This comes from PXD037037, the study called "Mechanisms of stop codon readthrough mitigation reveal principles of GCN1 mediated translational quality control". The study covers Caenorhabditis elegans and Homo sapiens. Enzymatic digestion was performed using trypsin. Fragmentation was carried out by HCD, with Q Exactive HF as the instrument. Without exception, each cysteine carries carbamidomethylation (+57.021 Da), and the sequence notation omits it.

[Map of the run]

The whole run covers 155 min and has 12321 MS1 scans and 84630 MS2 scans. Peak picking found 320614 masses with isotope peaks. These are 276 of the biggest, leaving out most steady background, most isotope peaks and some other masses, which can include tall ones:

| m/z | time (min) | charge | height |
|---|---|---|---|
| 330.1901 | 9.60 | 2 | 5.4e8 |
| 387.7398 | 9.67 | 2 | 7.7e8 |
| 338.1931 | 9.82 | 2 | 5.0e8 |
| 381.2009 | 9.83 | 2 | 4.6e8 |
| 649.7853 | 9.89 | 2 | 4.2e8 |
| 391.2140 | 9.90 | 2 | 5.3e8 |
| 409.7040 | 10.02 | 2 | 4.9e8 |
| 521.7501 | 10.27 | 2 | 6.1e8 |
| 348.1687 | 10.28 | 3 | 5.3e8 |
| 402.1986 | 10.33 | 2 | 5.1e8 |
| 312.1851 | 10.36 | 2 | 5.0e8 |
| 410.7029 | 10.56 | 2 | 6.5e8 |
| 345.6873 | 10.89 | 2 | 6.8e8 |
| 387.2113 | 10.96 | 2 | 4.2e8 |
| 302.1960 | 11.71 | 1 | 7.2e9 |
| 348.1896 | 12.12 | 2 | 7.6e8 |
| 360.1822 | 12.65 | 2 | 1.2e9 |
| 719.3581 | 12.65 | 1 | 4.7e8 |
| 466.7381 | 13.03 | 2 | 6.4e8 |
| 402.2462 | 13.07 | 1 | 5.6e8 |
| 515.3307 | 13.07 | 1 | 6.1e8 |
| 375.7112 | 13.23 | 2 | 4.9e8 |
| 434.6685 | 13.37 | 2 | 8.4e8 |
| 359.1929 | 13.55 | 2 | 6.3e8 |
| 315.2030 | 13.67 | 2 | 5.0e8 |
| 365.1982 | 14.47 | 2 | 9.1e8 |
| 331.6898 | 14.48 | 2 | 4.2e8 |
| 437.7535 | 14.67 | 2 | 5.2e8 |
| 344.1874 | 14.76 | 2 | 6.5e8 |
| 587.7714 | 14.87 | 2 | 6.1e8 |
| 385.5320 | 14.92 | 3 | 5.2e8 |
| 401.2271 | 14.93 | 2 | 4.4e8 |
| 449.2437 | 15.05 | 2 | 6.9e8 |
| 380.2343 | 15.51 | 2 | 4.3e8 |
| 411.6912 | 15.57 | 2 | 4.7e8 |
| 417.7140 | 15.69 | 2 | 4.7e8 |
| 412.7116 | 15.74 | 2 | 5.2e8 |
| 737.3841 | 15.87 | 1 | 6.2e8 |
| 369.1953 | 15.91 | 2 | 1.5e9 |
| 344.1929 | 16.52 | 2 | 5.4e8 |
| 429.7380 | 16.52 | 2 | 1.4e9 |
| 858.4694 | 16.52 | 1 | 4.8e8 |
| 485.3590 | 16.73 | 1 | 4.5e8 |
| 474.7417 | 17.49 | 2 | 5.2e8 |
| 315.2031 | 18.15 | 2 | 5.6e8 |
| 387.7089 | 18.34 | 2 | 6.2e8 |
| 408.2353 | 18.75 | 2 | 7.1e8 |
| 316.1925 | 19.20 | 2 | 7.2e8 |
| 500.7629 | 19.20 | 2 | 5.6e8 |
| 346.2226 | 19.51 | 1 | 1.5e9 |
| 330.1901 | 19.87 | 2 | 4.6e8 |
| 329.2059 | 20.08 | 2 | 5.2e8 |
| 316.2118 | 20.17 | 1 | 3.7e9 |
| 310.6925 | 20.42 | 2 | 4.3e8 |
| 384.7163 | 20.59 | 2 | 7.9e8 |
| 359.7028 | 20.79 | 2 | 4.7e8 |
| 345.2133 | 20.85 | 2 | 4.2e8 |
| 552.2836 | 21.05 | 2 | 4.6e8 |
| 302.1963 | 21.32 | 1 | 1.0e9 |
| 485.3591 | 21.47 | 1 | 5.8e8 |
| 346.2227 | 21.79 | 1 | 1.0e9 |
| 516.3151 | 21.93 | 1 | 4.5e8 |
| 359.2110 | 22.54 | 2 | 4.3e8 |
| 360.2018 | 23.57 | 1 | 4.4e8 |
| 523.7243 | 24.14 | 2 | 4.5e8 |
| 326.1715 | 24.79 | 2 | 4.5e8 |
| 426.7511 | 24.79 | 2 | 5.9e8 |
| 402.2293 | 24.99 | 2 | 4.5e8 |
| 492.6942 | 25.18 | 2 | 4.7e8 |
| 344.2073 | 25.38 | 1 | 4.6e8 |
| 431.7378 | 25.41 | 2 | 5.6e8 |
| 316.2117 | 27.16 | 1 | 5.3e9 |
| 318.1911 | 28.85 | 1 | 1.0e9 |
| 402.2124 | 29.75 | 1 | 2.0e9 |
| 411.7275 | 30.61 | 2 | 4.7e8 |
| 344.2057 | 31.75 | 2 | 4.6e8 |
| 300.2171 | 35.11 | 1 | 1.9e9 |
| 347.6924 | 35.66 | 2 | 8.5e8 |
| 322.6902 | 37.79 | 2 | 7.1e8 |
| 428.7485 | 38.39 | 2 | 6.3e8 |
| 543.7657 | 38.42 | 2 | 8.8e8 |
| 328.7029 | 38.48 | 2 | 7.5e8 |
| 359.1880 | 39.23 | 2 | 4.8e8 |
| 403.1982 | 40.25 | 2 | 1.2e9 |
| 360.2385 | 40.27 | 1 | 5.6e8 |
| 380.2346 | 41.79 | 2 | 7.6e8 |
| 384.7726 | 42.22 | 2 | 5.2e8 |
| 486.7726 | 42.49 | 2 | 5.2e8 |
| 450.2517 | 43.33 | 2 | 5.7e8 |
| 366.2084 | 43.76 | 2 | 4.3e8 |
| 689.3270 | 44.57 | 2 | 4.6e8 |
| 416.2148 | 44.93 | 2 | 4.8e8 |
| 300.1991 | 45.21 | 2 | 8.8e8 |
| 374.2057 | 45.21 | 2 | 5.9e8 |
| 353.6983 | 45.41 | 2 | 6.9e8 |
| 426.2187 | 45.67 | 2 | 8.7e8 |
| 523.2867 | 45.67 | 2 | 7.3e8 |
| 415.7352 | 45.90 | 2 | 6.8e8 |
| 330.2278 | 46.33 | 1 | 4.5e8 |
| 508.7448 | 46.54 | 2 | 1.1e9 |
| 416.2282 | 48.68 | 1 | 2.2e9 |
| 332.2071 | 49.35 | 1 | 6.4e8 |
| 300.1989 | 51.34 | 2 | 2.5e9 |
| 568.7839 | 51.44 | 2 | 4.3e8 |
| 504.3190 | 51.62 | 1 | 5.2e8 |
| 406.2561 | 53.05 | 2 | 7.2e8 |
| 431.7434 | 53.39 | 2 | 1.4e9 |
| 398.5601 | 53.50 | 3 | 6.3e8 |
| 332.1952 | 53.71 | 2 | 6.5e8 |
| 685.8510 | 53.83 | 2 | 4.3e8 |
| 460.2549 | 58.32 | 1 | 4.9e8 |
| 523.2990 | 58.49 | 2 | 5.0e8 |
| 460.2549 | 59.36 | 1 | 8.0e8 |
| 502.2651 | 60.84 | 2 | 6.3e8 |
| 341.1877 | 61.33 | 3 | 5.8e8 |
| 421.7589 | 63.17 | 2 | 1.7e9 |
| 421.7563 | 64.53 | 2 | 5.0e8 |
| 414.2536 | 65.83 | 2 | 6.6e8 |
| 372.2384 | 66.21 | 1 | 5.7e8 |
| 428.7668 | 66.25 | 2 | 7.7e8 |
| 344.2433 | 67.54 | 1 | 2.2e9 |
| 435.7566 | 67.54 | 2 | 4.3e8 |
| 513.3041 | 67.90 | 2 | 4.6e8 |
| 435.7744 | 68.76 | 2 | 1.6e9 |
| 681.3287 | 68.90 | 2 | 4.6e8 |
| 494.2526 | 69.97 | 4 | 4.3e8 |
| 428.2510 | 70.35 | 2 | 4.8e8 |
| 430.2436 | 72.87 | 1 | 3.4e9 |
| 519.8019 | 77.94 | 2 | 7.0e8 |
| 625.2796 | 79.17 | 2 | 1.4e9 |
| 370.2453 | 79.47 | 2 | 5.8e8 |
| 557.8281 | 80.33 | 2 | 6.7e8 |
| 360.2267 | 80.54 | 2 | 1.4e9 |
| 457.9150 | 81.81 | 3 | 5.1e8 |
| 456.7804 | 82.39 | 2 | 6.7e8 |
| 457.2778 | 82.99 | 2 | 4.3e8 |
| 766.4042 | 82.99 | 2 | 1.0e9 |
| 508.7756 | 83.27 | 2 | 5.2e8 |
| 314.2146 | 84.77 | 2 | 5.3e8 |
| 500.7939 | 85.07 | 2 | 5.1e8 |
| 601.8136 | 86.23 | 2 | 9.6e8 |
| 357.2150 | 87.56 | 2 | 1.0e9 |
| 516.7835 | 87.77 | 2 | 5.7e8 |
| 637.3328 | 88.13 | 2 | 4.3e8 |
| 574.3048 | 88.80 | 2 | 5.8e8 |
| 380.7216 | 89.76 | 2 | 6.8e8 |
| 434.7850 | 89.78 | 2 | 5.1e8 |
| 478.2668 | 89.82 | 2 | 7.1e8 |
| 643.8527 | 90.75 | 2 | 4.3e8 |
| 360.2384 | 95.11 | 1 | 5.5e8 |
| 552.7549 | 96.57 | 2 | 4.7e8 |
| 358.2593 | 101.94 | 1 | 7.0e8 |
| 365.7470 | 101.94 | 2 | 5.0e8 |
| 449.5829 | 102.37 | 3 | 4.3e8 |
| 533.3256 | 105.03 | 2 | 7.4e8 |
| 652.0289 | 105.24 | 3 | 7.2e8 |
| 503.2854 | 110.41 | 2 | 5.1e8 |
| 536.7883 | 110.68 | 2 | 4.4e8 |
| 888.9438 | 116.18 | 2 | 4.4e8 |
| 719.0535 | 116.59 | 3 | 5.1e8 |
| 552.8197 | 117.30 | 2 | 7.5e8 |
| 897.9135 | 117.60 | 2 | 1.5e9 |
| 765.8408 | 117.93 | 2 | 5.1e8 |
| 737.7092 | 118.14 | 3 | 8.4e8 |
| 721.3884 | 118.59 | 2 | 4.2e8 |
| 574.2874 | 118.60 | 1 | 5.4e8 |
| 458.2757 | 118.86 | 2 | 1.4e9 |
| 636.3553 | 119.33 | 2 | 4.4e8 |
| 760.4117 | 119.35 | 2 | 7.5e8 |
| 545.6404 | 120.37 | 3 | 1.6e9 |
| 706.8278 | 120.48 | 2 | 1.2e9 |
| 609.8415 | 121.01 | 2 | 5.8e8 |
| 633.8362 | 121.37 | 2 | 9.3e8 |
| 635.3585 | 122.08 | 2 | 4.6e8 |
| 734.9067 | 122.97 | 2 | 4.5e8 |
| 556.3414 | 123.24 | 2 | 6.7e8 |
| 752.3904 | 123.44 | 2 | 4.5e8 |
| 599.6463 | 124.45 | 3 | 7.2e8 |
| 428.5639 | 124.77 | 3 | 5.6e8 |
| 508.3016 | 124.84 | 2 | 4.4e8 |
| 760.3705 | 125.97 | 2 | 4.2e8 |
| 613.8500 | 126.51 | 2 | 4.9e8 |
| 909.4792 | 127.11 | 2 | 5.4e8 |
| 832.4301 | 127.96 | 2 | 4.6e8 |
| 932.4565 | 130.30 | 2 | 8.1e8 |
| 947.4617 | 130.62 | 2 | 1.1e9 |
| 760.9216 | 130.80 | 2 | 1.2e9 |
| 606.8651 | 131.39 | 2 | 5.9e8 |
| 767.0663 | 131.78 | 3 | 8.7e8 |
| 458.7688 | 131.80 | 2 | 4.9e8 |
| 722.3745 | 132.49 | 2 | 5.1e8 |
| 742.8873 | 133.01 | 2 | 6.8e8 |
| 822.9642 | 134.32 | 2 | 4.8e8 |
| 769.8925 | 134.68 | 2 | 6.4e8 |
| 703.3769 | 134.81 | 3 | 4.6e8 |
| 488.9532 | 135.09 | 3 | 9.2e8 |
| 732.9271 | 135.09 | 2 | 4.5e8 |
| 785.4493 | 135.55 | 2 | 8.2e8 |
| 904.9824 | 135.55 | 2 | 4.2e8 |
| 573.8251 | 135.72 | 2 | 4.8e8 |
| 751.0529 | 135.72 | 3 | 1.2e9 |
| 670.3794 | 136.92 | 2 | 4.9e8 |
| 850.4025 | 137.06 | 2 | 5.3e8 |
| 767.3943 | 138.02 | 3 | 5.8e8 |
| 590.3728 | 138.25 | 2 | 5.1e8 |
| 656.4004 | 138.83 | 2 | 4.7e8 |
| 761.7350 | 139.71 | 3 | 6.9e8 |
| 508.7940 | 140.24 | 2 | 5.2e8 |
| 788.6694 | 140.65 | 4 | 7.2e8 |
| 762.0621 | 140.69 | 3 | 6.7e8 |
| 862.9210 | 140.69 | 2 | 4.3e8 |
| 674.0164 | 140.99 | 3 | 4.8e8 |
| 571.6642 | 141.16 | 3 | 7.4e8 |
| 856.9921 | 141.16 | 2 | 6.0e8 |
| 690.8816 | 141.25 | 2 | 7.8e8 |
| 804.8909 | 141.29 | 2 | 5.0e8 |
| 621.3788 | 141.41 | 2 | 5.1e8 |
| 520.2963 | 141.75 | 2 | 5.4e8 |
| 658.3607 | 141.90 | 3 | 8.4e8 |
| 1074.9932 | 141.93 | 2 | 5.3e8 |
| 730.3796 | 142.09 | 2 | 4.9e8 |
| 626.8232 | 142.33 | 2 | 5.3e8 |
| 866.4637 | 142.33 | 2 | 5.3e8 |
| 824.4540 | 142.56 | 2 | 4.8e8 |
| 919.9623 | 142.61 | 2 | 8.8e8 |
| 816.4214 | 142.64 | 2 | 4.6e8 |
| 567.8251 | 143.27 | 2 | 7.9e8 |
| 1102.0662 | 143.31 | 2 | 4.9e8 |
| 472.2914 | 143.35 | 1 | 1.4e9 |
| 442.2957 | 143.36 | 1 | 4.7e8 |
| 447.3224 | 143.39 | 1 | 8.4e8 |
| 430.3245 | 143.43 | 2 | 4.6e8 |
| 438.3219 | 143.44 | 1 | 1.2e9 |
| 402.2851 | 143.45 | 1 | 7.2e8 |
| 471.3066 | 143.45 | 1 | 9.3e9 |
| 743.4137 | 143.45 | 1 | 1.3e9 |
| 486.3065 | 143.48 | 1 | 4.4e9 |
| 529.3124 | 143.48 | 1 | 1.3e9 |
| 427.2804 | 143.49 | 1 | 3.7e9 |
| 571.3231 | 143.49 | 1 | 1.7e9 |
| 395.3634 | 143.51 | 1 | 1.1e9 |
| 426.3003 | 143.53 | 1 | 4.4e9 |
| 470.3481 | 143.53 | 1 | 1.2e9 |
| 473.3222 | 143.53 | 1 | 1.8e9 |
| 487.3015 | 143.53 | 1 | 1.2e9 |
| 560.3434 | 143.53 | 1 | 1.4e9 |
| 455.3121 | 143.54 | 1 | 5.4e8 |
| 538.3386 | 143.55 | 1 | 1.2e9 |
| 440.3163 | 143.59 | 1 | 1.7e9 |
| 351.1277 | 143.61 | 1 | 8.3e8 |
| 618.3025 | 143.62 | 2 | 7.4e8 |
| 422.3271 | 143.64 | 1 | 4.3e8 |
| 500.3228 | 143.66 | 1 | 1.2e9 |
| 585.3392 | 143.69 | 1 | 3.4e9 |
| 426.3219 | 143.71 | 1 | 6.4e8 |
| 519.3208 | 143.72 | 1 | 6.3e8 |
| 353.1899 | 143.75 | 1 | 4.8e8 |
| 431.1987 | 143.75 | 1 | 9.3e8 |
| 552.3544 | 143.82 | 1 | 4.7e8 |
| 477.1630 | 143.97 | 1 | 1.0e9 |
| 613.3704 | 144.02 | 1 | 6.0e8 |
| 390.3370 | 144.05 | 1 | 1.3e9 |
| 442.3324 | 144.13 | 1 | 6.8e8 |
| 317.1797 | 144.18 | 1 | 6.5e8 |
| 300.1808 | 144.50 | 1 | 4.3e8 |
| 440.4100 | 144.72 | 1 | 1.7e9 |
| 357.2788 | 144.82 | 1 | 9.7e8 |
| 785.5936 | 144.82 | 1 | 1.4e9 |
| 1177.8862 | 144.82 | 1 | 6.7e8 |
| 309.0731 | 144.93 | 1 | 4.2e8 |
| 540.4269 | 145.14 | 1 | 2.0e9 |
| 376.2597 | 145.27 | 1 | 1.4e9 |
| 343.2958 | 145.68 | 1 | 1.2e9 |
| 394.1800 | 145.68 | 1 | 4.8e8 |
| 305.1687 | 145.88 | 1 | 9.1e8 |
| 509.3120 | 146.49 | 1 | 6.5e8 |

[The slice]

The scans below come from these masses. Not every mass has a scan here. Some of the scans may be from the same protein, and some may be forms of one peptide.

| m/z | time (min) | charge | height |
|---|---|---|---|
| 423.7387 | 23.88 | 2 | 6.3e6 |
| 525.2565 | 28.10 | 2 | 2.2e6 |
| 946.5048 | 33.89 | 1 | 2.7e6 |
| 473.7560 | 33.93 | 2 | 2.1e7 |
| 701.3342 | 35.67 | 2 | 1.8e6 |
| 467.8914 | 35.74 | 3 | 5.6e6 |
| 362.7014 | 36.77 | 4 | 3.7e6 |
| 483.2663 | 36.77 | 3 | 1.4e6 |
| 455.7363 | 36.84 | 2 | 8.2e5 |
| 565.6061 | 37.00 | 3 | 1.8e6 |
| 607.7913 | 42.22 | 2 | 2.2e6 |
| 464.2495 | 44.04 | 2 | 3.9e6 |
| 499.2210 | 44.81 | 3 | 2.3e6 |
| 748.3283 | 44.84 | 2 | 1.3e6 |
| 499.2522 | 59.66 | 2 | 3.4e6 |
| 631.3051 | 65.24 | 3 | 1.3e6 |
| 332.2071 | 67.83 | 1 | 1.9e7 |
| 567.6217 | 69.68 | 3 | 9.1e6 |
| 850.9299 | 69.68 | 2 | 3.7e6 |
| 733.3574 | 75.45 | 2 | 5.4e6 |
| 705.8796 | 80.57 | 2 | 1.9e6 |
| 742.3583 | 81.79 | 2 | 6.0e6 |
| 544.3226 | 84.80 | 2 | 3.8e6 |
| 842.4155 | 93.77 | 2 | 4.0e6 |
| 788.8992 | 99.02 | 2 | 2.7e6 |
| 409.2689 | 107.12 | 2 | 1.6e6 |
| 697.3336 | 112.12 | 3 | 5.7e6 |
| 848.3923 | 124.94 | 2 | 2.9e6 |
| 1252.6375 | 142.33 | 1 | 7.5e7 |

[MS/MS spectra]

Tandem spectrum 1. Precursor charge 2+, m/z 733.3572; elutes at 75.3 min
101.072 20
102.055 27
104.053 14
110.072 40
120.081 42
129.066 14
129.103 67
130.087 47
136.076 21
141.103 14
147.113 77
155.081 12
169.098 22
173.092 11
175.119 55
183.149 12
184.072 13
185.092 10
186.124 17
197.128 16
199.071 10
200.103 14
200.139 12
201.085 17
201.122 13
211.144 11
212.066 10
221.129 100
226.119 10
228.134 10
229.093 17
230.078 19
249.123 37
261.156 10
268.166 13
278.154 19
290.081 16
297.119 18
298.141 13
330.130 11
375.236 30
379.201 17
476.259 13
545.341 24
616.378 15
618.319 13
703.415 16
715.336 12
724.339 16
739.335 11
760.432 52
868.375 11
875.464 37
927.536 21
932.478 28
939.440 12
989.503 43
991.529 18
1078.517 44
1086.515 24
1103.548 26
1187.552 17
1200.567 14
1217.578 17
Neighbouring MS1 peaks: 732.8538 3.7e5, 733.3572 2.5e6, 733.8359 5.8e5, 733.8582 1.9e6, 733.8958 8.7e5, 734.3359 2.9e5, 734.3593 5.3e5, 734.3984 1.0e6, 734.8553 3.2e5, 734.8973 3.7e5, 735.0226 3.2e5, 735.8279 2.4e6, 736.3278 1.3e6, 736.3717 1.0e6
Fragment annotation:
y_1	147.113
y_1-18	129.103
y_1-17	130.087
Imm-E	102.055
b_9	1086.515
b_2	230.078
y_2	278.154
b_10	1187.552
y_3	379.201
precursor-17(2+)	724.339
Imm-M	104.053
y_10(2+)	618.319
b_6	715.336
b_2-18	212.066
Proposed sequence: NDESLRELETMK via the M+1 peak, 0.75 or another sequence or form, 0.25
From: Protein pat-12 (pat-12, Q95QA6), if the peptide is right

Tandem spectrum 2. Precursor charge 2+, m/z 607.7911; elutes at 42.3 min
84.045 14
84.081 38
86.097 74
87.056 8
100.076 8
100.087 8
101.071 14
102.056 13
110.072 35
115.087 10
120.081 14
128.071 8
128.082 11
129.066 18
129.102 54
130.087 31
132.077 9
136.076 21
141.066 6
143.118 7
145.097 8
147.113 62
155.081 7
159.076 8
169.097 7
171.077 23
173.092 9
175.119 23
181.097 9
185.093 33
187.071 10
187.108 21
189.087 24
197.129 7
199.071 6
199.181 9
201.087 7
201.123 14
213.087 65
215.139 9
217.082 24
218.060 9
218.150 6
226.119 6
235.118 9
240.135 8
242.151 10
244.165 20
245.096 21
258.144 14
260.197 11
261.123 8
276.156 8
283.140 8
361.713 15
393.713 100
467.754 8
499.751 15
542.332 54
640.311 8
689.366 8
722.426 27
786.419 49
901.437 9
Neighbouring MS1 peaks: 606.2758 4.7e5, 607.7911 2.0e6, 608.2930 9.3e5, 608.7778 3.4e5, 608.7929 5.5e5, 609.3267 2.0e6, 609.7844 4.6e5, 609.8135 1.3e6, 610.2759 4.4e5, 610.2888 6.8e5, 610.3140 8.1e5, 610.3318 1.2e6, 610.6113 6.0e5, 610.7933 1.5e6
Fragment annotation:
y_7(2+)	393.713
Imm-L/I	86.097
y_1	147.113
y_1-18	129.102
y_5	542.332
y_7	786.419
Imm-K-17	84.081
y_1-17	130.087
b_2	217.082
a_2	189.087
y_9(2+)	499.751
y_7-64(2+)	361.713
y_2	260.197
y_8	901.437
y_6	689.366
Imm-N	87.056
internal PAN	283.140
internal PM[+15.9949]PANI	640.311
y_9-64(2+)	467.754
b_2-18	199.071
Proposed sequence: TDPDPM[+15.9949]PANIK, 0.99
From: Protein pat-12 (pat-12, Q95QA6)

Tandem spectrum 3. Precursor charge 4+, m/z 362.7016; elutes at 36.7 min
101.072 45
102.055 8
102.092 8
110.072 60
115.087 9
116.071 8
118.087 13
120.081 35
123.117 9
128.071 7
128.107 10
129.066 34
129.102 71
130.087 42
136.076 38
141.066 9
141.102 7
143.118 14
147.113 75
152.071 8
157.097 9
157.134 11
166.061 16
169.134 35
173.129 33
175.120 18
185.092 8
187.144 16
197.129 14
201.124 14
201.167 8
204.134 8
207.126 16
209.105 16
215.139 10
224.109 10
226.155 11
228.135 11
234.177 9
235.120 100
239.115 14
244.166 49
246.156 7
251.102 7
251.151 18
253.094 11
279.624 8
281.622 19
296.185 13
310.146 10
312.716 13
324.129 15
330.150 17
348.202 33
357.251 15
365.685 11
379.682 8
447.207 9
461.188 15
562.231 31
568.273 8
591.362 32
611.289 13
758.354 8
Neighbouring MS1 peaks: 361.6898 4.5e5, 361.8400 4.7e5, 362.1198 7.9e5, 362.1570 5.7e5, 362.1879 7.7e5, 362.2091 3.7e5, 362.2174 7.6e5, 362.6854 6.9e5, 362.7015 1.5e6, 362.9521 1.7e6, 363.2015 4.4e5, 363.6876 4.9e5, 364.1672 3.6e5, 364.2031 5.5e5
Fragment annotation:
y_1	147.113
y_1-18	129.102
Imm-H	110.072
y_2	244.166
y_1-17	130.087
a_2	173.129
internal PHL	348.202
y_5	591.362
internal HAHD	461.188
y_3	357.251
internal AHD	324.129
b_2	201.124
y_5(2+)	296.185
y_2-18	226.155
internal THAH	447.207
b_7(2+)	379.682
b_7	758.354
Proposed sequence: VTHAHDPVPHLPK, 0.99
From: Fungal lipase-type domain-containing protein (CELE_T21H3.1, H2KZV5)

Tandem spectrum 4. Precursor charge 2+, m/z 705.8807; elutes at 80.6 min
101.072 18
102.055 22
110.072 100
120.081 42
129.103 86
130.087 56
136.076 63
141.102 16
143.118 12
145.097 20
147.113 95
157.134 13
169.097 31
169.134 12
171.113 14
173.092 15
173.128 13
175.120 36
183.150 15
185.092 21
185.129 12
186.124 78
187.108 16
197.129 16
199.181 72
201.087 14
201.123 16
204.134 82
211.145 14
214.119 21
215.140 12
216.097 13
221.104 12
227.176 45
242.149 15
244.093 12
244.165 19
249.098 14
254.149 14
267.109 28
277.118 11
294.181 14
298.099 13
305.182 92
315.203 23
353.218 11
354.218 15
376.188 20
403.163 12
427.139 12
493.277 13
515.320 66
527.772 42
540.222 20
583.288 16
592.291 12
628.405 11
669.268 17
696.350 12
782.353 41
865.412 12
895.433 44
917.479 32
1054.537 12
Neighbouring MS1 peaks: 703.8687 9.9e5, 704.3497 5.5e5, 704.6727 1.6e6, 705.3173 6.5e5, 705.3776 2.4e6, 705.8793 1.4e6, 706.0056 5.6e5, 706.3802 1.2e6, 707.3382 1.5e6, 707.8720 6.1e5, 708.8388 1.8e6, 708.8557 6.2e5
Fragment annotation:
Imm-H	110.072
y_1	147.113
y_3	305.182
y_1-18	129.103
y_2	204.134
y_2-18	186.124
a_2	199.181
y_5	515.320
y_1-17	130.087
b_2	227.176
b_7	895.433
y_9(2+)	527.772
b_6	782.353
y_8	917.479
internal EH	267.109
Imm-E	102.055
internal LEHC	540.222
y_10-18(2+)	583.288
y_2-17	187.108
internal LT-18	197.129
internal LP-28	183.150
internal EH-18	249.098
internal LP	211.145
internal HC	298.099
b_4	493.277
y_10(2+)	592.291
y_9	1054.537
internal EHC	427.139
internal CEL	403.163
internal LT	215.140
y_6	628.405
Proposed sequence: ILEHCELPLTGK via the M+1 peak, 0.99
From: Probable succinyl-CoA:3-ketoacid coenzyme A transferase, mitochondrial (C05C10.3, Q09450)

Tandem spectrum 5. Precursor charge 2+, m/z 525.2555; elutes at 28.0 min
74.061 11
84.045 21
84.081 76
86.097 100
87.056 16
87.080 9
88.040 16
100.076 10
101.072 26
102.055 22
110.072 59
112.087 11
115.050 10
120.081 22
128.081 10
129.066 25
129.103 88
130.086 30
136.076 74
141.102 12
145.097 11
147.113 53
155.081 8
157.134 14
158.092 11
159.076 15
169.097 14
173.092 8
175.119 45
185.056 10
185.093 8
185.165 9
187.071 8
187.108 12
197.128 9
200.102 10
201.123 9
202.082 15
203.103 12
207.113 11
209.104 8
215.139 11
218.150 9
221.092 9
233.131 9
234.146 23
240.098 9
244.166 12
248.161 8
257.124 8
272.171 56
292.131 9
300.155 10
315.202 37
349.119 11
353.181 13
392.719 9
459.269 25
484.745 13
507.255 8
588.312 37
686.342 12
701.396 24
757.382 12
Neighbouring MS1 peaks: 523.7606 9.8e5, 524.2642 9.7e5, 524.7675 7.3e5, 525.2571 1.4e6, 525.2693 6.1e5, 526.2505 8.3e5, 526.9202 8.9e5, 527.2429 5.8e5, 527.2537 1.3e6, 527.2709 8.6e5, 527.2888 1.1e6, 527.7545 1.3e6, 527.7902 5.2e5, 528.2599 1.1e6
Fragment annotation:
Imm-L/I	86.097
y_1	175.119
y_5	588.312
Imm-Q	101.072
y_4	459.269
y_6	701.396
Imm-E	102.055
Imm-E-18	84.045
Imm-N	87.056
b_2	202.082
b_3	349.119
y_1-17	158.092
Imm-R-17	112.087
b_2-17	185.056
internal IEG	300.155
Proposed sequence: SNM[+15.9949]IEGVQR, 0.99
From: RRM domain-containing protein (nono-1, B3GWA1)

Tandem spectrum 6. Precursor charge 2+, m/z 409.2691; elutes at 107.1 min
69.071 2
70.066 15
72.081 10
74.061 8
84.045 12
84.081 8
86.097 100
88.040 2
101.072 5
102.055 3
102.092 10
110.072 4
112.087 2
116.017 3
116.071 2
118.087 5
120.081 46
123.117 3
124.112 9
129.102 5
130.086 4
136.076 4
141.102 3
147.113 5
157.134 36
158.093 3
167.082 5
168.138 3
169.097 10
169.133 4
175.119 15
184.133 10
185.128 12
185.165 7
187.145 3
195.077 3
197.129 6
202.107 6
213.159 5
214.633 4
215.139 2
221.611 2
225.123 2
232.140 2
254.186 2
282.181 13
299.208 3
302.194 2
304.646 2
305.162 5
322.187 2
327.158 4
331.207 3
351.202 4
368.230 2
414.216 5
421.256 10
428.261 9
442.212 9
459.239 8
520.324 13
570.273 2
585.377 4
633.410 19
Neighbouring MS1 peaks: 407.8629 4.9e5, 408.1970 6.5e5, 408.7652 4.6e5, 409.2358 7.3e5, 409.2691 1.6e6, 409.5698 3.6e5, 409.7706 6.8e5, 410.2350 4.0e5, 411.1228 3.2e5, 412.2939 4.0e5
Fragment annotation:
Imm-L/I	86.097
Imm-F	120.081
a_2	157.134
y_5	633.410
y_1	175.119
y_4	520.324
b_2	185.128
Imm-V	72.081
y_3	421.256
internal IV-28	185.165
y_2-17	305.162
internal IV	213.159
y_1-17	158.093
y_2	322.187
Imm-R-17	112.087
Proposed sequence: AIIVVFR, 0.98
From: Fungal lipase-type domain-containing protein (CELE_T21H3.1, H2KZV5)

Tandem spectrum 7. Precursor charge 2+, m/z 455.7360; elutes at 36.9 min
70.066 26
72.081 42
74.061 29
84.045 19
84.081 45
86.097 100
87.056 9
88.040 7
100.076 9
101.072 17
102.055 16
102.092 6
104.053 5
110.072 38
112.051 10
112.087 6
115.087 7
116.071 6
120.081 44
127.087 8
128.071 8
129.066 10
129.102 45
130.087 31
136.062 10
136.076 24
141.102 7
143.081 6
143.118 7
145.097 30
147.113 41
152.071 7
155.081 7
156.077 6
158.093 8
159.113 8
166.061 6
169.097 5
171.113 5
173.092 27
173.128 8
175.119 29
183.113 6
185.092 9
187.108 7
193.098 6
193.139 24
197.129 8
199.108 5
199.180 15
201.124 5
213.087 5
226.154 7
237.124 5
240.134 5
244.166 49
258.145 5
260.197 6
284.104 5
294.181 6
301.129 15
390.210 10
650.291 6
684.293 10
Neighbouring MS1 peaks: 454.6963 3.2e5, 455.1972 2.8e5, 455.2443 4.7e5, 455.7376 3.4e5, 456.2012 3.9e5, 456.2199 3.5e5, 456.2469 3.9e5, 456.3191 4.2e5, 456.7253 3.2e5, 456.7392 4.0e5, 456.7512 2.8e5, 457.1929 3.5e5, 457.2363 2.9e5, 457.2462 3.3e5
Fragment annotation: nothing assigned
Proposed sequence: not identified

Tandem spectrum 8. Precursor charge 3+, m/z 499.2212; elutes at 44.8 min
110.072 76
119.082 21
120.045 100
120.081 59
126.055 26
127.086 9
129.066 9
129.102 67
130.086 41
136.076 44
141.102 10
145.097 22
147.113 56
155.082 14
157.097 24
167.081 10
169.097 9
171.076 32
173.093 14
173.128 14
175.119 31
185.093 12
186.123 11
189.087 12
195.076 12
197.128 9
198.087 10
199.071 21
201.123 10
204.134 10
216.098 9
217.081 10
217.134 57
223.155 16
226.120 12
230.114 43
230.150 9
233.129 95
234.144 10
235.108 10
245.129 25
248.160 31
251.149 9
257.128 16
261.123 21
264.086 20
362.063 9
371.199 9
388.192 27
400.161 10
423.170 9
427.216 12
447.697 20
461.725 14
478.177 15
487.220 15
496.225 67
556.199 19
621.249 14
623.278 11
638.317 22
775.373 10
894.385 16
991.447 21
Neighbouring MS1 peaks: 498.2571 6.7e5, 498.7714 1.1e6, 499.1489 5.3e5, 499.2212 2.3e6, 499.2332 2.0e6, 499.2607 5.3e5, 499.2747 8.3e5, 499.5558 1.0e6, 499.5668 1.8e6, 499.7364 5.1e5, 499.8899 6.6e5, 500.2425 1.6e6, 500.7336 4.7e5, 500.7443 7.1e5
Fragment annotation:
Imm-H	110.072
y_1-18	129.102
Imm-F	120.081
y_1	147.113
y_1-17	130.086
y_2	248.160
y_6(2+)	388.192
y_5	638.317
b_2-17	199.071
b_5-18	556.199
b_8-18(2+)	478.177
y_7(2+)	461.725
b_2-18	198.087
y_6	775.373
internal DFH	400.161
y_2-18	230.150
b_2	216.098
Proposed sequence: QSENDFHDFQTK, 0.99
From: Trimethylguanosine synthase (tgs-1, Q94013)

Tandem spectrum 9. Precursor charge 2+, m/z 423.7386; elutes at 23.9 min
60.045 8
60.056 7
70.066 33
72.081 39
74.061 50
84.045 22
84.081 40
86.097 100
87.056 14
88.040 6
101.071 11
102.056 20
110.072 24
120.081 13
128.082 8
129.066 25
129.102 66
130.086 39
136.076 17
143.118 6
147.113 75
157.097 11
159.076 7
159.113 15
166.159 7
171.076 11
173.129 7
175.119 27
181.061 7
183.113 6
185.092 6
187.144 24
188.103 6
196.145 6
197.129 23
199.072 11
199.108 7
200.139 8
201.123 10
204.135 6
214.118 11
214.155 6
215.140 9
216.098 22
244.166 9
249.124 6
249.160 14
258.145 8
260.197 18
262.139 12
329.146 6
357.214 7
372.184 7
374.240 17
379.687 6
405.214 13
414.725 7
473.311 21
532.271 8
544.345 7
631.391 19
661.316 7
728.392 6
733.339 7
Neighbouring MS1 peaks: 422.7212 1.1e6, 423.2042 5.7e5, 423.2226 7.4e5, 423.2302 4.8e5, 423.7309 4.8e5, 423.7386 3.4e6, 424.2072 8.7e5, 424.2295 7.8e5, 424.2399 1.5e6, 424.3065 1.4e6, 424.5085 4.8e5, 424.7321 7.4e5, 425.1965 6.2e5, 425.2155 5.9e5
Fragment annotation:
Imm-L/I	86.097
y_1	147.113
y_1-18	129.102
a_1	74.061
Imm-K-17	84.081
Imm-V	72.081
y_1-17	130.086
b_2	216.098
y_4	473.311
y_2	260.197
y_3	374.240
Imm-N	87.056
b_2-17	199.072
internal SAV	258.145
Imm-S	60.045
y_5	544.345
y_3-17	357.214
a_2	188.103
y_7-17	728.392
Proposed sequence: TNSAVNLK, 0.99
From: Zinc metalloproteinase nas-11 (nas-11, Q21432)

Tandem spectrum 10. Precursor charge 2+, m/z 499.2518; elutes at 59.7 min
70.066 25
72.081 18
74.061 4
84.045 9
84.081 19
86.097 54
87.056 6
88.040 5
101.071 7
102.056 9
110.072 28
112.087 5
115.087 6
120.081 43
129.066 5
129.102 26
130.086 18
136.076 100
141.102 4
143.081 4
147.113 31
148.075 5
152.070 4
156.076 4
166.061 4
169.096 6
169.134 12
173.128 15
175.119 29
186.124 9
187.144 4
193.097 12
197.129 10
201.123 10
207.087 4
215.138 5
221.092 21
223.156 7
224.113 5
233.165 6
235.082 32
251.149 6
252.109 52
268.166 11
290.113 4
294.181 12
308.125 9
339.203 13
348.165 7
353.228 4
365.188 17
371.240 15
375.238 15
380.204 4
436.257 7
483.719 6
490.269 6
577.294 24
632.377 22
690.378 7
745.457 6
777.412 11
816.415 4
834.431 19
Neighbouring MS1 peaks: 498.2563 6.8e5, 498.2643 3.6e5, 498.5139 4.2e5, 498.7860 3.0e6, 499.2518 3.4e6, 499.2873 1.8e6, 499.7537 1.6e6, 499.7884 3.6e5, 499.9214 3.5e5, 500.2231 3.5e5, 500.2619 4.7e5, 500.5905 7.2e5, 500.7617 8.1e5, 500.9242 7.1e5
Fragment annotation:
Imm-Y	136.076
Imm-L/I	86.097
y_1	175.119
y_5	577.294
b_2	221.092
y_8	834.431
y_3	375.238
a_2	193.097
y_7	777.412
b_3	308.125
y_6	690.378
Imm-R-17	112.087
Imm-D	88.040
b_3-18	290.113
y_7-18(2+)	380.204
y_8-18	816.415
Proposed sequence: YGSLSDSLR, 0.99
From: Protein pat-12 (pat-12, Q95QA6)

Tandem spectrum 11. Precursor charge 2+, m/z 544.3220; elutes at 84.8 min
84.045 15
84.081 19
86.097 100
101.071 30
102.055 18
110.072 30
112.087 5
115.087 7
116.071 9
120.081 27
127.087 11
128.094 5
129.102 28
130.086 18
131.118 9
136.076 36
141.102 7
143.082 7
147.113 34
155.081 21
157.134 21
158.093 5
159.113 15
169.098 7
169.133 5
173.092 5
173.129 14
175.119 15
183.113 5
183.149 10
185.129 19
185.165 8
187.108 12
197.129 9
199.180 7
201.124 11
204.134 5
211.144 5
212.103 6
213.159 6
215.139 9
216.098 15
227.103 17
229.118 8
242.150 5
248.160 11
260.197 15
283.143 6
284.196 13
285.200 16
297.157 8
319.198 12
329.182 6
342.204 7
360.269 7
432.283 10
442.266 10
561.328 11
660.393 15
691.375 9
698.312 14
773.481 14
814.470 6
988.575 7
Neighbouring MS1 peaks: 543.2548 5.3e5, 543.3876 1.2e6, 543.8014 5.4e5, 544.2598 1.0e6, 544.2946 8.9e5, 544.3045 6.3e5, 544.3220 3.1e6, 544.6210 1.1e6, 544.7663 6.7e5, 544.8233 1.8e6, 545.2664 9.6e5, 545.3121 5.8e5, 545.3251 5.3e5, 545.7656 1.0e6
Fragment annotation:
Imm-L/I	86.097
y_1	147.113
Imm-Q	101.071
y_1-18	129.102
Imm-K-17	84.081
Imm-E	102.055
y_1-17	130.086
Imm-E-18	84.045
y_6	660.393
a_2	159.113
y_7	773.481
b_2	187.108
y_3	319.198
y_5	561.328
y_2	248.160
y_8-18(2+)	442.266
y_4	432.283
b_3-18	297.157
b_2-18	169.098
y_9	988.575
internal LVE	342.204
internal SQL	329.182
Proposed sequence: VSQLVELATK, 0.99
From: Trimethylguanosine synthase (tgs-1, Q94013)

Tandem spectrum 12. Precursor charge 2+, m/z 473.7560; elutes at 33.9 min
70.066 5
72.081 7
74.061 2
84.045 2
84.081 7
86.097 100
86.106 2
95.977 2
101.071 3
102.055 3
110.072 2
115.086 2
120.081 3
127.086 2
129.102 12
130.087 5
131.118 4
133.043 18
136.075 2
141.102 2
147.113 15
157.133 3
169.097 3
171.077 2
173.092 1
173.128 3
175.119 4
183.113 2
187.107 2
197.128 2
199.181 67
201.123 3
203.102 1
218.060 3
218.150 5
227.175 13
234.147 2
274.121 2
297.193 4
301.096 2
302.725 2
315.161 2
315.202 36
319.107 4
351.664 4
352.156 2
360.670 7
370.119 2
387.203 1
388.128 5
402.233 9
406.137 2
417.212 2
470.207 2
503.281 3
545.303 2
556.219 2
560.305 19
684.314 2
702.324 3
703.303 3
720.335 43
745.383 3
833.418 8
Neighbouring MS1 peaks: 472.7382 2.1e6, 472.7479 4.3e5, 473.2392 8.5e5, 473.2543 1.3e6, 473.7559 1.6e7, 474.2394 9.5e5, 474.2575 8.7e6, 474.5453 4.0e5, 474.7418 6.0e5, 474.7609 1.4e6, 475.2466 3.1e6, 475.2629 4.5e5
Fragment annotation:
Imm-L/I	86.097
a_2	199.181
y_7	720.335
y_3	315.202
y_6	560.305
Imm-C(cam)	133.043
y_1	147.113
b_2	227.175
y_1-18	129.102
y_4	402.233
y_8	833.418
y_7(2+)	360.670
Imm-K-17	84.081
y_1-17	130.087
y_2	218.150
Imm-P	70.066
y_7-18(2+)	351.664
internal CGT	319.107
y_3-18	297.193
internal PA	169.097
y_7-18	702.324
y_7-17	703.303
internal CG	218.060
y_5	503.281
y_2-17	201.123
y_8(2+)	417.212
internal CGT-18	301.096
internal CGTS	406.137
Imm-T	74.061
y_7-17(2+)	352.156
internal LC	274.121
internal PA-28	141.102
b_3	387.203
Proposed sequence: LLCGTSPAK, 0.99
From: Transthyretin-like family protein (ttr-45, Q2EEM8)

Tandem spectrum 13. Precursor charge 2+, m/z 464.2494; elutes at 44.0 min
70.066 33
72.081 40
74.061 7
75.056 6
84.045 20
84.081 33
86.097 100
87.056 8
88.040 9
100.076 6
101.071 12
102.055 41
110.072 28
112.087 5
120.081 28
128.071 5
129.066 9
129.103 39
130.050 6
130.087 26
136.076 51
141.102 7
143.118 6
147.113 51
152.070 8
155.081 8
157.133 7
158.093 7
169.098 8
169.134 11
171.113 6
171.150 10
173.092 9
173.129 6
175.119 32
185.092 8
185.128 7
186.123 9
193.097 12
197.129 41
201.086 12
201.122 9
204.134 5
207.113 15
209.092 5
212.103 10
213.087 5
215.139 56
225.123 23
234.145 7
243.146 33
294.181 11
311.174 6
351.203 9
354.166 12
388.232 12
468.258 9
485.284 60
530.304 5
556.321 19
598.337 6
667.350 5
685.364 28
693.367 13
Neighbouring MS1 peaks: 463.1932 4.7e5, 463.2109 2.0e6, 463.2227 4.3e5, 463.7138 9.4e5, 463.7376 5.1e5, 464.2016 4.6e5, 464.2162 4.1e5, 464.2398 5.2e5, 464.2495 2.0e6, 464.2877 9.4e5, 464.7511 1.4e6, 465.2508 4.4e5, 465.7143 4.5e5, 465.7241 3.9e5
Fragment annotation:
Imm-L/I	86.097
y_5	485.284
a_2	215.139
a_1	102.055
Imm-V	72.081
y_5(2+)	243.146
Imm-P	70.066
y_1	175.119
y_7	685.364
b_2-18	225.123
Imm-E-18	84.045
y_6	556.321
internal EA	201.086
b_3-18	354.166
y_4	388.232
internal PGG	212.103
y_5-17	468.258
internal EA-28	173.092
internal PG	155.081
internal AP	169.098
internal AP-28	141.102
y_1-17	158.093
internal PGGV	311.174
Imm-R-17	112.087
y_7-18	667.350
Proposed sequence: EIEAPGGVR, 0.99
From: Pinin/SDK/MemA protein domain-containing protein (pnn-1, Q95ZQ5)

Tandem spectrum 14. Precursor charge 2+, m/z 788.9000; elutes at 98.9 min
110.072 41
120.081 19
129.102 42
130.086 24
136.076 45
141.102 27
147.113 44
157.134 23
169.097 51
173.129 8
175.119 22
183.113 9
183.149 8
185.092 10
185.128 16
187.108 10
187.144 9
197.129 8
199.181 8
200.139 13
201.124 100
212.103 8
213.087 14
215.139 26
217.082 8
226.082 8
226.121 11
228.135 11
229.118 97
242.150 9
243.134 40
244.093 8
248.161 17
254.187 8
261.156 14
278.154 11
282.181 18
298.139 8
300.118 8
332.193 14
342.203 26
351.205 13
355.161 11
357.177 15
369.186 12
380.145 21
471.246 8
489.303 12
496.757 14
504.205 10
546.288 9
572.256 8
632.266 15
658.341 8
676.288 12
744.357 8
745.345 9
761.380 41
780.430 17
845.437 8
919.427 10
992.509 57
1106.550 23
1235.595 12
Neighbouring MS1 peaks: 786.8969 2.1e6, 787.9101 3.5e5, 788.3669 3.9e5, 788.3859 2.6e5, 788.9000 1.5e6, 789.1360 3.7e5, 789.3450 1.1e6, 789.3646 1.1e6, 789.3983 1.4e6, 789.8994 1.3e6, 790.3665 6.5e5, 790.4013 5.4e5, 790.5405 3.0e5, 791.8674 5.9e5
Fragment annotation:
a_2	201.124
b_2	229.118
y_8	992.509
Imm-Y	136.076
y_1	147.113
y_1-18	129.102
b_3	342.203
y_1-17	130.086
y_9	1106.550
y_2	248.161
y_6	780.430
internal PDYQQ	632.266
internal LEN	357.177
y_8(2+)	496.757
y_10	1235.595
y_4	489.303
b_4	471.246
Proposed sequence: DILENPDYQQITK, 0.99
From: Trimethylguanosine synthase (tgs-1, Q94013)

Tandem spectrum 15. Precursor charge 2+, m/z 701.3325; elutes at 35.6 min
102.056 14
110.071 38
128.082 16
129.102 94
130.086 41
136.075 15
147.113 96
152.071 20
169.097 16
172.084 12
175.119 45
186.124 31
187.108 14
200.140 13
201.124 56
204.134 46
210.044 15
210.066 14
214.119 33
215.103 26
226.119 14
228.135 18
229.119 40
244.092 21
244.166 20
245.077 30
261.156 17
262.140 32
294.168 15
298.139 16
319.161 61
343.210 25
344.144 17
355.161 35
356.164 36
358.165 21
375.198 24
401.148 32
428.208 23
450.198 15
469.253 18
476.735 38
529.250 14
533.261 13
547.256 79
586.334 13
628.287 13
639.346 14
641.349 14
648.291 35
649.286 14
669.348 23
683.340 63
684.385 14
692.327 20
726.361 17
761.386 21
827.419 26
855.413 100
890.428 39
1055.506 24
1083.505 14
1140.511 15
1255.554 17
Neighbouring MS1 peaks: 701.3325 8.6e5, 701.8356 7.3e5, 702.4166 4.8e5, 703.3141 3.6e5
Fragment annotation:
b_7	855.413
y_1	147.113
y_1-18	129.102
y_5	547.256
y_3	319.161
y_1-17	130.086
Imm-H	110.071
b_8(2+)	476.735
internal PMGD	401.148
y_2	262.140
a_7	827.419
a_9	1055.506
b_7(2+)	428.208
b_5	669.348
precursor-18(2+)	692.327
b_11	1255.554
b_6	726.361
b_2	294.168
y_4	450.198
b_9	1083.505
a_5	641.349
Imm-E	102.056
y_5-18	529.250
b_11(2+)	628.287
Proposed sequence: HREFVGEPMGDK, 0.99
From: Barrier-to-autointegration factor 1 (baf-1, Q03565)

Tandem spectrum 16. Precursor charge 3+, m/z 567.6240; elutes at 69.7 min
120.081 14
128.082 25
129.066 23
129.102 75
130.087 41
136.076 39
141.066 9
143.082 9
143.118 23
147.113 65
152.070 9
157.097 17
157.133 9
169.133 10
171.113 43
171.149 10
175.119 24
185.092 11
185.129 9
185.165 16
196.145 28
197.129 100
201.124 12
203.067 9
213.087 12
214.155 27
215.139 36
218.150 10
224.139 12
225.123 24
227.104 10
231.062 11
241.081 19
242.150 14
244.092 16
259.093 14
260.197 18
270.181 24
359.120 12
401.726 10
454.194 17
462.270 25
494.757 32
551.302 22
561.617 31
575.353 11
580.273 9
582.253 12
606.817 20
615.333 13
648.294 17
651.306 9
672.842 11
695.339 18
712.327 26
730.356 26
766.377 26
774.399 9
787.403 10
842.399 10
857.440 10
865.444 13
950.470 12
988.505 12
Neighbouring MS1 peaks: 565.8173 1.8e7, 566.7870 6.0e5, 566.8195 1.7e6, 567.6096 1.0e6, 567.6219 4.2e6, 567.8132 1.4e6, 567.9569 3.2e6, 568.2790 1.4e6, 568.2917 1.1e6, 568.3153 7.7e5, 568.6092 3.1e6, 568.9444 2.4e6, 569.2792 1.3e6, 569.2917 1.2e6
Fragment annotation:
y_1-18	129.102
y_1	147.113
y_1-17	130.087
y_8(2+)	494.757
precursor-18(3+)	561.617
a_2	214.155
y_12(2+)	730.356
b_7-18	766.377
b_12-18(2+)	712.327
b_2-17	225.123
y_9(2+)	551.302
y_10-17(2+)	606.817
y_2	260.197
b_6-18	695.339
b_11-18(2+)	648.294
b_4-18	454.194
b_2	242.150
y_10(2+)	615.333
b_5-18	582.253
b_2-18	224.139
y_8	988.505
internal DDQ	359.120
y_11(2+)	672.842
y_6(2+)	401.726
Proposed sequence: QLDDQIADREEQLK, 0.99
From: Pinin/SDK/MemA protein domain-containing protein (pnn-1, Q95ZQ5)

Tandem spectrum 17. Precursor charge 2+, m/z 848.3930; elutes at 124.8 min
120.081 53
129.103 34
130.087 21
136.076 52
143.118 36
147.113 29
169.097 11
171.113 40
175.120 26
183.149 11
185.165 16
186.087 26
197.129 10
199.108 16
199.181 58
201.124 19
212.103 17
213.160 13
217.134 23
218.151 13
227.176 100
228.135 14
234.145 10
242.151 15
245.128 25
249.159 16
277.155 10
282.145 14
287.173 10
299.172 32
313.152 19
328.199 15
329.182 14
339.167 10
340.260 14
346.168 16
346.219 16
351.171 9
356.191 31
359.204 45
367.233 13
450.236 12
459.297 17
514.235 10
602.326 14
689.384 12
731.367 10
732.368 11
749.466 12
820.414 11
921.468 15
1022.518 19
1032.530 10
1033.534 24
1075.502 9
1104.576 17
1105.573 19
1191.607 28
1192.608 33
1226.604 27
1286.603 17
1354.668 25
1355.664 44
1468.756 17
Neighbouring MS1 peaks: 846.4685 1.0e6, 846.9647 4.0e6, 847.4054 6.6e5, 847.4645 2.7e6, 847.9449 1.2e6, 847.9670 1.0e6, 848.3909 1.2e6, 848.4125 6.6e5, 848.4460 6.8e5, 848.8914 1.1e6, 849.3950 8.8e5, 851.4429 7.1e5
Fragment annotation:
Imm-F	120.081
Imm-Y	136.076
y_1-18	129.103
y_1	147.113
b_2	245.128
a_2	217.134
y_1-17	130.087
y_11-64	1286.603
y_4-64	450.236
y_3-64	287.173
y_4	514.235
y_9-64	1075.502
y_3	351.171
Proposed sequence: FPTPNSFEYVYGM[+15.9949]K, 0.90
From: RRM domain-containing protein (nono-1, B3GWA1)

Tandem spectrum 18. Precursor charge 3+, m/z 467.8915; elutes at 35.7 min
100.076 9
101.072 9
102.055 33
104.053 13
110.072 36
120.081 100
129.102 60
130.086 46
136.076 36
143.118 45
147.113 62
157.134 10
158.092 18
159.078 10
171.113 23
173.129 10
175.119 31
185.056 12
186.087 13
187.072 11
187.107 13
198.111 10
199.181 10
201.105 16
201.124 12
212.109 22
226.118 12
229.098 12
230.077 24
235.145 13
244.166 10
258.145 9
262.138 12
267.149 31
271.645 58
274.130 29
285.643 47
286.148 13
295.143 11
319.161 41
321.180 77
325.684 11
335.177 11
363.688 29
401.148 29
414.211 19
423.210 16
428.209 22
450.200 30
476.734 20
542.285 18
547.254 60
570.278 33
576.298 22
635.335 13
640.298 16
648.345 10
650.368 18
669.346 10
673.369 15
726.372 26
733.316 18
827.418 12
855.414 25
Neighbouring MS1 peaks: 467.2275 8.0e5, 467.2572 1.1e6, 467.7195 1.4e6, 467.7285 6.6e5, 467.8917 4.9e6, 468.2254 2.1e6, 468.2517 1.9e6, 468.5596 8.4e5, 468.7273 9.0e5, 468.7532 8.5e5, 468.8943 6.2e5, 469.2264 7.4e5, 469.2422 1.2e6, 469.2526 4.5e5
Same neutral mass as scan 15, at another charge and at about the same time. Recurring here: scan 15's b_7, b_7(2+), b_8(2+), y_1, y_2, y_3, y_4 and y_5.
Fragment annotation:
Imm-F	120.081
y_1	147.113
y_1-18	129.102
y_5	547.254
b_4(2+)	285.643
y_1-17	130.086
y_3	319.161
Imm-H	110.072
Imm-E	102.055
b_4	570.278
y_4	450.200
internal PMGD	401.148
y_5(2+)	274.130
b_6(2+)	363.688
b_6	726.372
b_7	855.414
b_3(2+)	212.109
b_7(2+)	428.209
b_8(2+)	476.734
y_7	733.316
a_4	542.285
internal PM-28	201.105
b_3	423.210
Imm-M	104.053
internal RE	286.148
a_7	827.418
y_2	262.138
internal PM	229.098
internal GE	187.072
b_5(2+)	335.177
b_5	669.346
internal GE-28	159.078
Proposed sequence: HREFVGEPMGDK, 0.99
From: Barrier-to-autointegration factor 1 (baf-1, Q03565)

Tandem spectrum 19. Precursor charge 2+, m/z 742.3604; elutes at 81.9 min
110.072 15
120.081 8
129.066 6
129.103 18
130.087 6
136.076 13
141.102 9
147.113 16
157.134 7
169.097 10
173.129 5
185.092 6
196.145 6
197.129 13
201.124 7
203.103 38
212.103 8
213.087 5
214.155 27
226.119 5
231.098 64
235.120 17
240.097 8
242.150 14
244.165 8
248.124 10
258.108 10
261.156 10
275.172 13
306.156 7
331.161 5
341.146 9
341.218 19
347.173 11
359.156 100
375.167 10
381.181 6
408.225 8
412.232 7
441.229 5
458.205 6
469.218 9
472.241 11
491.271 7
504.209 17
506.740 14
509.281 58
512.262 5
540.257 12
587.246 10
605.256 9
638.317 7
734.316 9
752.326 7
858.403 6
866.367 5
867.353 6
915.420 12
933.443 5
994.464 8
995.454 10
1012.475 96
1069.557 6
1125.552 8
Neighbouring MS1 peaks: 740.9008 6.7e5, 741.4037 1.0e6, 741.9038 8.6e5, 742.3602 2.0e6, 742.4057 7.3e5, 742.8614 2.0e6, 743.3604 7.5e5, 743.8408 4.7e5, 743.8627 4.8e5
Fragment annotation:
b_3	359.156
y_9	1012.475
b_2	231.098
a_2	203.103
internal QL-28	214.155
y_1-18	129.103
internal PGGYE	504.209
y_1	147.113
y_9(2+)	506.740
internal QL	242.150
Imm-Y	136.076
y_8	915.420
b_4	472.241
y_2	261.156
internal EQ	258.108
y_9-17	995.454
internal PGGY	375.167
b_3-18	341.146
internal PGGYET	605.256
Imm-F	120.081
internal PGG	212.103
y_9-18	994.464
y_10	1125.552
y_3	408.225
internal EQ-18	240.097
y_5	638.317
y_1-17	130.087
y_7	858.403
a_3	331.161
b_2-18	213.087
Proposed sequence: TEQLPGGYETFNK, 0.99
From: Protein pat-12 (pat-12, Q95QA6)

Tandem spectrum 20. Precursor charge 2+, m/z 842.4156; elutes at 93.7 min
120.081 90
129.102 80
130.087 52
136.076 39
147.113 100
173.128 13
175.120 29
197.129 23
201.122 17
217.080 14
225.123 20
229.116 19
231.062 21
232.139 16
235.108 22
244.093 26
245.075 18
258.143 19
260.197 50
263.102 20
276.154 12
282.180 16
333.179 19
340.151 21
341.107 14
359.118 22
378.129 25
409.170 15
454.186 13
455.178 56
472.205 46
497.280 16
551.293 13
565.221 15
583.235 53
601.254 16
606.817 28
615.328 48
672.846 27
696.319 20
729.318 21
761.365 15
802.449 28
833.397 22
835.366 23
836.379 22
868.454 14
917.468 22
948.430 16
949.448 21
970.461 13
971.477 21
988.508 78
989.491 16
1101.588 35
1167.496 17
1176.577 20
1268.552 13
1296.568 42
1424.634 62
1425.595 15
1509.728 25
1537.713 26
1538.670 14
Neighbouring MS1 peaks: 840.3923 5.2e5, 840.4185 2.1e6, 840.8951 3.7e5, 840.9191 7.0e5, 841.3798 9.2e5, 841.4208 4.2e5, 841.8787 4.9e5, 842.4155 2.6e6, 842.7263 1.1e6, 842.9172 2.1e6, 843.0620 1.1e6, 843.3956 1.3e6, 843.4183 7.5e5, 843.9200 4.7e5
Relative to scan 16, the neutral mass is about 17.03 Da lighter. Recurring here: scan 16's y_1, y_2, y_8, y_9(2+), y_10(2+) and y_11(2+). Shifted by that mass: scan 16's b_2 to 225.123.
Fragment annotation:
y_1	147.113
y_1-18	129.102
y_8	988.508
b_12	1424.634
b_4	455.178
b_5	583.235
y_1-17	130.087
y_2	260.197
y_10(2+)	615.328
internal LDDQ	472.205
b_11	1296.568
y_9	1101.588
y_10-17(2+)	606.817
y_6	802.449
y_11(2+)	672.846
b_13	1537.713
internal DQ	244.093
a_2	197.129
internal DDQ	359.118
y_7	917.468
y_8-17	971.477
b_3	340.151
internal DD	231.062
b_6	696.319
b_2	225.123
internal LD	229.116
internal LD-28	201.122
b_5-18	565.221
y_9(2+)	551.293
Proposed sequence: [-17.0265]-QLDDQIADREEQLK, 0.99
From: Pinin/SDK/MemA protein domain-containing protein (pnn-1, Q95ZQ5)

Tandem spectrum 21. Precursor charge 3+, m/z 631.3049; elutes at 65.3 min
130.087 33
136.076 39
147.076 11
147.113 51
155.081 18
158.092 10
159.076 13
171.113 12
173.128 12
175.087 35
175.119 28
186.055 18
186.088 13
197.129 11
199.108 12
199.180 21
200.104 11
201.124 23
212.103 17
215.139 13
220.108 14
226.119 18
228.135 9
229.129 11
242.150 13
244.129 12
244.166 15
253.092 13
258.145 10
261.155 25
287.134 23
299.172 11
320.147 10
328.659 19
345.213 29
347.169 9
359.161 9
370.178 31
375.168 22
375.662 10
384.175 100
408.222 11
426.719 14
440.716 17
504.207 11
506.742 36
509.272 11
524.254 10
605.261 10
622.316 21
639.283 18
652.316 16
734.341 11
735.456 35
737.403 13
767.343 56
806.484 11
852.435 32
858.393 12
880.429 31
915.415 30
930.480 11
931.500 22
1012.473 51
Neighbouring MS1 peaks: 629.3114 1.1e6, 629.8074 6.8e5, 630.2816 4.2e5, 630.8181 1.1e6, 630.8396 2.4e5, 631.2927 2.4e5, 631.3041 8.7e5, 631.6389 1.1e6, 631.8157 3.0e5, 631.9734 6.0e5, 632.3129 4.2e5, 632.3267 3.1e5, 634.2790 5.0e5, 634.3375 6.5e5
Relative to scan 19, the neutral mass is about 408.19 Da heavier. The peaks in common include scan 19's y_1, y_2, y_3, y_7, y_8, y_9 and y_9(2+). Moved by the same mass: that scan's b_2 to 639.283 (b_5 here), b_3 to 767.343 (b_6 here), b_4 to 880.429 (b_7 here).
Fragment annotation:
b_6(2+)	384.175
b_6	767.343
y_1	147.113
y_9	1012.473
Imm-Y	136.076
y_9(2+)	506.742
y_1-17	130.087
a_7	852.435
b_7	880.429
y_8	915.415
y_2	261.155
b_6-18(2+)	375.168
b_5	639.283
internal PG	155.081
b_7(2+)	440.716
internal PGG	212.103
internal QL	242.150
b_2	253.092
y_7	858.393
y_2-17	244.129
y_4	509.272
b_13-17(2+)	734.341
internal PGGYE	504.207
y_3	408.222
b_5(2+)	320.147
internal HRTE	524.254
b_6-17(2+)	375.662
Proposed sequence: DHRTEQLPGGYETFNK, 0.99
From: Protein pat-12 (pat-12, Q95QA6)

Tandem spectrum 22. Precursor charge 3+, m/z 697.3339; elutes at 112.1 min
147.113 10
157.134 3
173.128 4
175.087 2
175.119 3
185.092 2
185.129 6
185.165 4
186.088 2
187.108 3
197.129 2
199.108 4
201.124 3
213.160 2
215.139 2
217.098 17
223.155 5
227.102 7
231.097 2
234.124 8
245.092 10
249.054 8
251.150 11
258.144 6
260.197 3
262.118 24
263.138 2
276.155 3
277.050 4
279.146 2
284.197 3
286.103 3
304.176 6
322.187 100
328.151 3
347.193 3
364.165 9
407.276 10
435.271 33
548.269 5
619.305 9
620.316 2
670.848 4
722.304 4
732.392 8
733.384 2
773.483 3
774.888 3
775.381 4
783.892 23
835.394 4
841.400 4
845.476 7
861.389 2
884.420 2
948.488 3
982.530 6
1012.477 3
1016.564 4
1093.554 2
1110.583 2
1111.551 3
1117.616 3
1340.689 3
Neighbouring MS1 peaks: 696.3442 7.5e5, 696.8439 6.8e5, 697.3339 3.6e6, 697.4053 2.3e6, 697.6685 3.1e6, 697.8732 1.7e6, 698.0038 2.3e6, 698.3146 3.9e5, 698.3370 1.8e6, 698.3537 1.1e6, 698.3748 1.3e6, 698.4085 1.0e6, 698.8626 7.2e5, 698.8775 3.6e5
Fragment annotation:
internal HLIA	435.271
b_2	262.118
y_14(2+)	783.892
y_1	147.113
b_2-17	245.092
y_6	619.305
y_7	732.392
a_2	234.124
y_8	845.476
y_9	982.530
y_2-18	258.144
y_5	548.269
y_14-17(2+)	775.381
y_12(2+)	670.848
y_15(2+)	841.400
y_2	276.155
internal PET	328.151
y_3	347.193
y_14-18(2+)	774.888
y_12	1340.689
y_11(2+)	620.316
y_10	1110.583
y_10-17	1093.554
Proposed sequence: FNFDPETEQHLIASNAEK, 0.99
From: Trimethylguanosine synthase (tgs-1, Q94013)

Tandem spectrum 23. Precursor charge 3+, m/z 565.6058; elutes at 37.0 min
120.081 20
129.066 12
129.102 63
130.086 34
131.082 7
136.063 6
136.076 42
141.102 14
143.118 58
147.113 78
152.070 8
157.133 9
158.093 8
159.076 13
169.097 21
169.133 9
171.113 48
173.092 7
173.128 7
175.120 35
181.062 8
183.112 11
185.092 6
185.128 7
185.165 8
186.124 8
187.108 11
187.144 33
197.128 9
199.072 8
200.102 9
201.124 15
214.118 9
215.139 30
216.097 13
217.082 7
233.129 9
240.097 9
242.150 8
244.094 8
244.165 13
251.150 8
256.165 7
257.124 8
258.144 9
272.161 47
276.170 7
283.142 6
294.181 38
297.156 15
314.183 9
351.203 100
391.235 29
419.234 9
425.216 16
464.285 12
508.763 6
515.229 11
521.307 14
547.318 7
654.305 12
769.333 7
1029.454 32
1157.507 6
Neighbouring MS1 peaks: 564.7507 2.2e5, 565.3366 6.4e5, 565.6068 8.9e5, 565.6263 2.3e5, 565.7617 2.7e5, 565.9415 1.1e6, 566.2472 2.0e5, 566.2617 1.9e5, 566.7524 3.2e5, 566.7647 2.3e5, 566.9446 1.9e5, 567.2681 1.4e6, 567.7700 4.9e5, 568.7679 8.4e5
Fragment annotation:
a_2	143.118
b_2	171.113
Imm-Y	136.076
y_1	175.120
y_9	1029.454
internal PAQQ	425.216
internal PAQ	297.156
y_6	654.305
y_9(2+)	515.229
y_1-17	158.093
b_3	242.150
y_7	769.333
y_10	1157.507
Proposed sequence: GIAPAQQPYDNNGGHR, 0.90
From: RRM domain-containing protein (nono-1, B3GWA1)

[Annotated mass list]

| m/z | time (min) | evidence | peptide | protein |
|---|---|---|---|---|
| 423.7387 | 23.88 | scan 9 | TNSAVNLK | nas-11 |
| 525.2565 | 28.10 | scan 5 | SNM[+15.9949]IEGVQR | nono-1 |
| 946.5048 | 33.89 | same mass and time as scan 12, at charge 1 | LLCGTSPAK | ttr-45 |
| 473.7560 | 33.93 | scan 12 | LLCGTSPAK | ttr-45 |
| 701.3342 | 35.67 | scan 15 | HREFVGEPMGDK | baf-1 |
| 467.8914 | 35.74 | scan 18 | HREFVGEPMGDK | baf-1 |
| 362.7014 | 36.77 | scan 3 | VTHAHDPVPHLPK | Fungal lipase-type domain-containing protein (H2KZV5) |
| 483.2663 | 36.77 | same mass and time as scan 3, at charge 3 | VTHAHDPVPHLPK | Fungal lipase-type domain-containing protein (H2KZV5) |
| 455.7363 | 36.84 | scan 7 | unknown | - |
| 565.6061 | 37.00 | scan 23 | GIAPAQQPYDNNGGHR | nono-1 |
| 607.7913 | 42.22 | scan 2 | TDPDPM[+15.9949]PANIK | pat-12 |
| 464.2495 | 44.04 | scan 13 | EIEAPGGVR | pnn-1 |
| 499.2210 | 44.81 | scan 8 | QSENDFHDFQTK | tgs-1 |
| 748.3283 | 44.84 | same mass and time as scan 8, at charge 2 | QSENDFHDFQTK | tgs-1 |
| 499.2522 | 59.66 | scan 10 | YGSLSDSLR | pat-12 |
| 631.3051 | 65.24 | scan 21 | DHRTEQLPGGYETFNK | pat-12 |
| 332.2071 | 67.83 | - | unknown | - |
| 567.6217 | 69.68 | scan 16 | QLDDQIADREEQLK | pnn-1 |
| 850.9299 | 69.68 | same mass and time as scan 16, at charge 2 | QLDDQIADREEQLK | pnn-1 |
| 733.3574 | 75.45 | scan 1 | NDESLRELETMK via the M+1 peak (uncertain) | pat-12, if the peptide is right |
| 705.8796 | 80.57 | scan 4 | ILEHCELPLTGK via the M+1 peak | C05C10.3 |
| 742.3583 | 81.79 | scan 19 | TEQLPGGYETFNK | pat-12 |
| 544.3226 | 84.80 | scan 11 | VSQLVELATK | tgs-1 |
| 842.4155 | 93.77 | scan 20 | [-17.0265]-QLDDQIADREEQLK | pnn-1 |
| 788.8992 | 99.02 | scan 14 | DILENPDYQQITK | tgs-1 |
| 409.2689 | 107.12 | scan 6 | AIIVVFR | Fungal lipase-type domain-containing protein (H2KZV5) |
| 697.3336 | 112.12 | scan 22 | FNFDPETEQHLIASNAEK | tgs-1 |
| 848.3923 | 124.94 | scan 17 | FPTPNSFEYVYGM[+15.9949]K | nono-1 |
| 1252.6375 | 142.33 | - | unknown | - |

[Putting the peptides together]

- Scans 2, 10, 19 and 21: 4 peptides of Protein pat-12 (pat-12, Q95QA6). These scans cover residues 253-263, 458-466 and 607-622 of its 663 residues. Scan 1 may belong here too.
- Scans 3 and 6: 2 peptides of Fungal lipase-type domain-containing protein (CELE_T21H3.1, H2KZV5). These scans cover residues 98-104 and 224-236 of its 305 residues.
- Scans 5, 17 and 23: 3 peptides of RRM domain-containing protein (nono-1, B3GWA1). These scans cover residues 63-78, 298-311 and 508-516 of its 562 residues.
- Scans 8, 11, 14 and 22: 4 peptides of Trimethylguanosine synthase (tgs-1, Q94013). These scans cover residues 175-187, 212-223, 320-337 and 519-528 of its 566 residues.
- Scans 13, 16 and 20: 2 peptides of Pinin/SDK/MemA protein domain-containing protein (pnn-1, Q95ZQ5). These scans cover residues 72-80 and 280-293 of its 359 residues.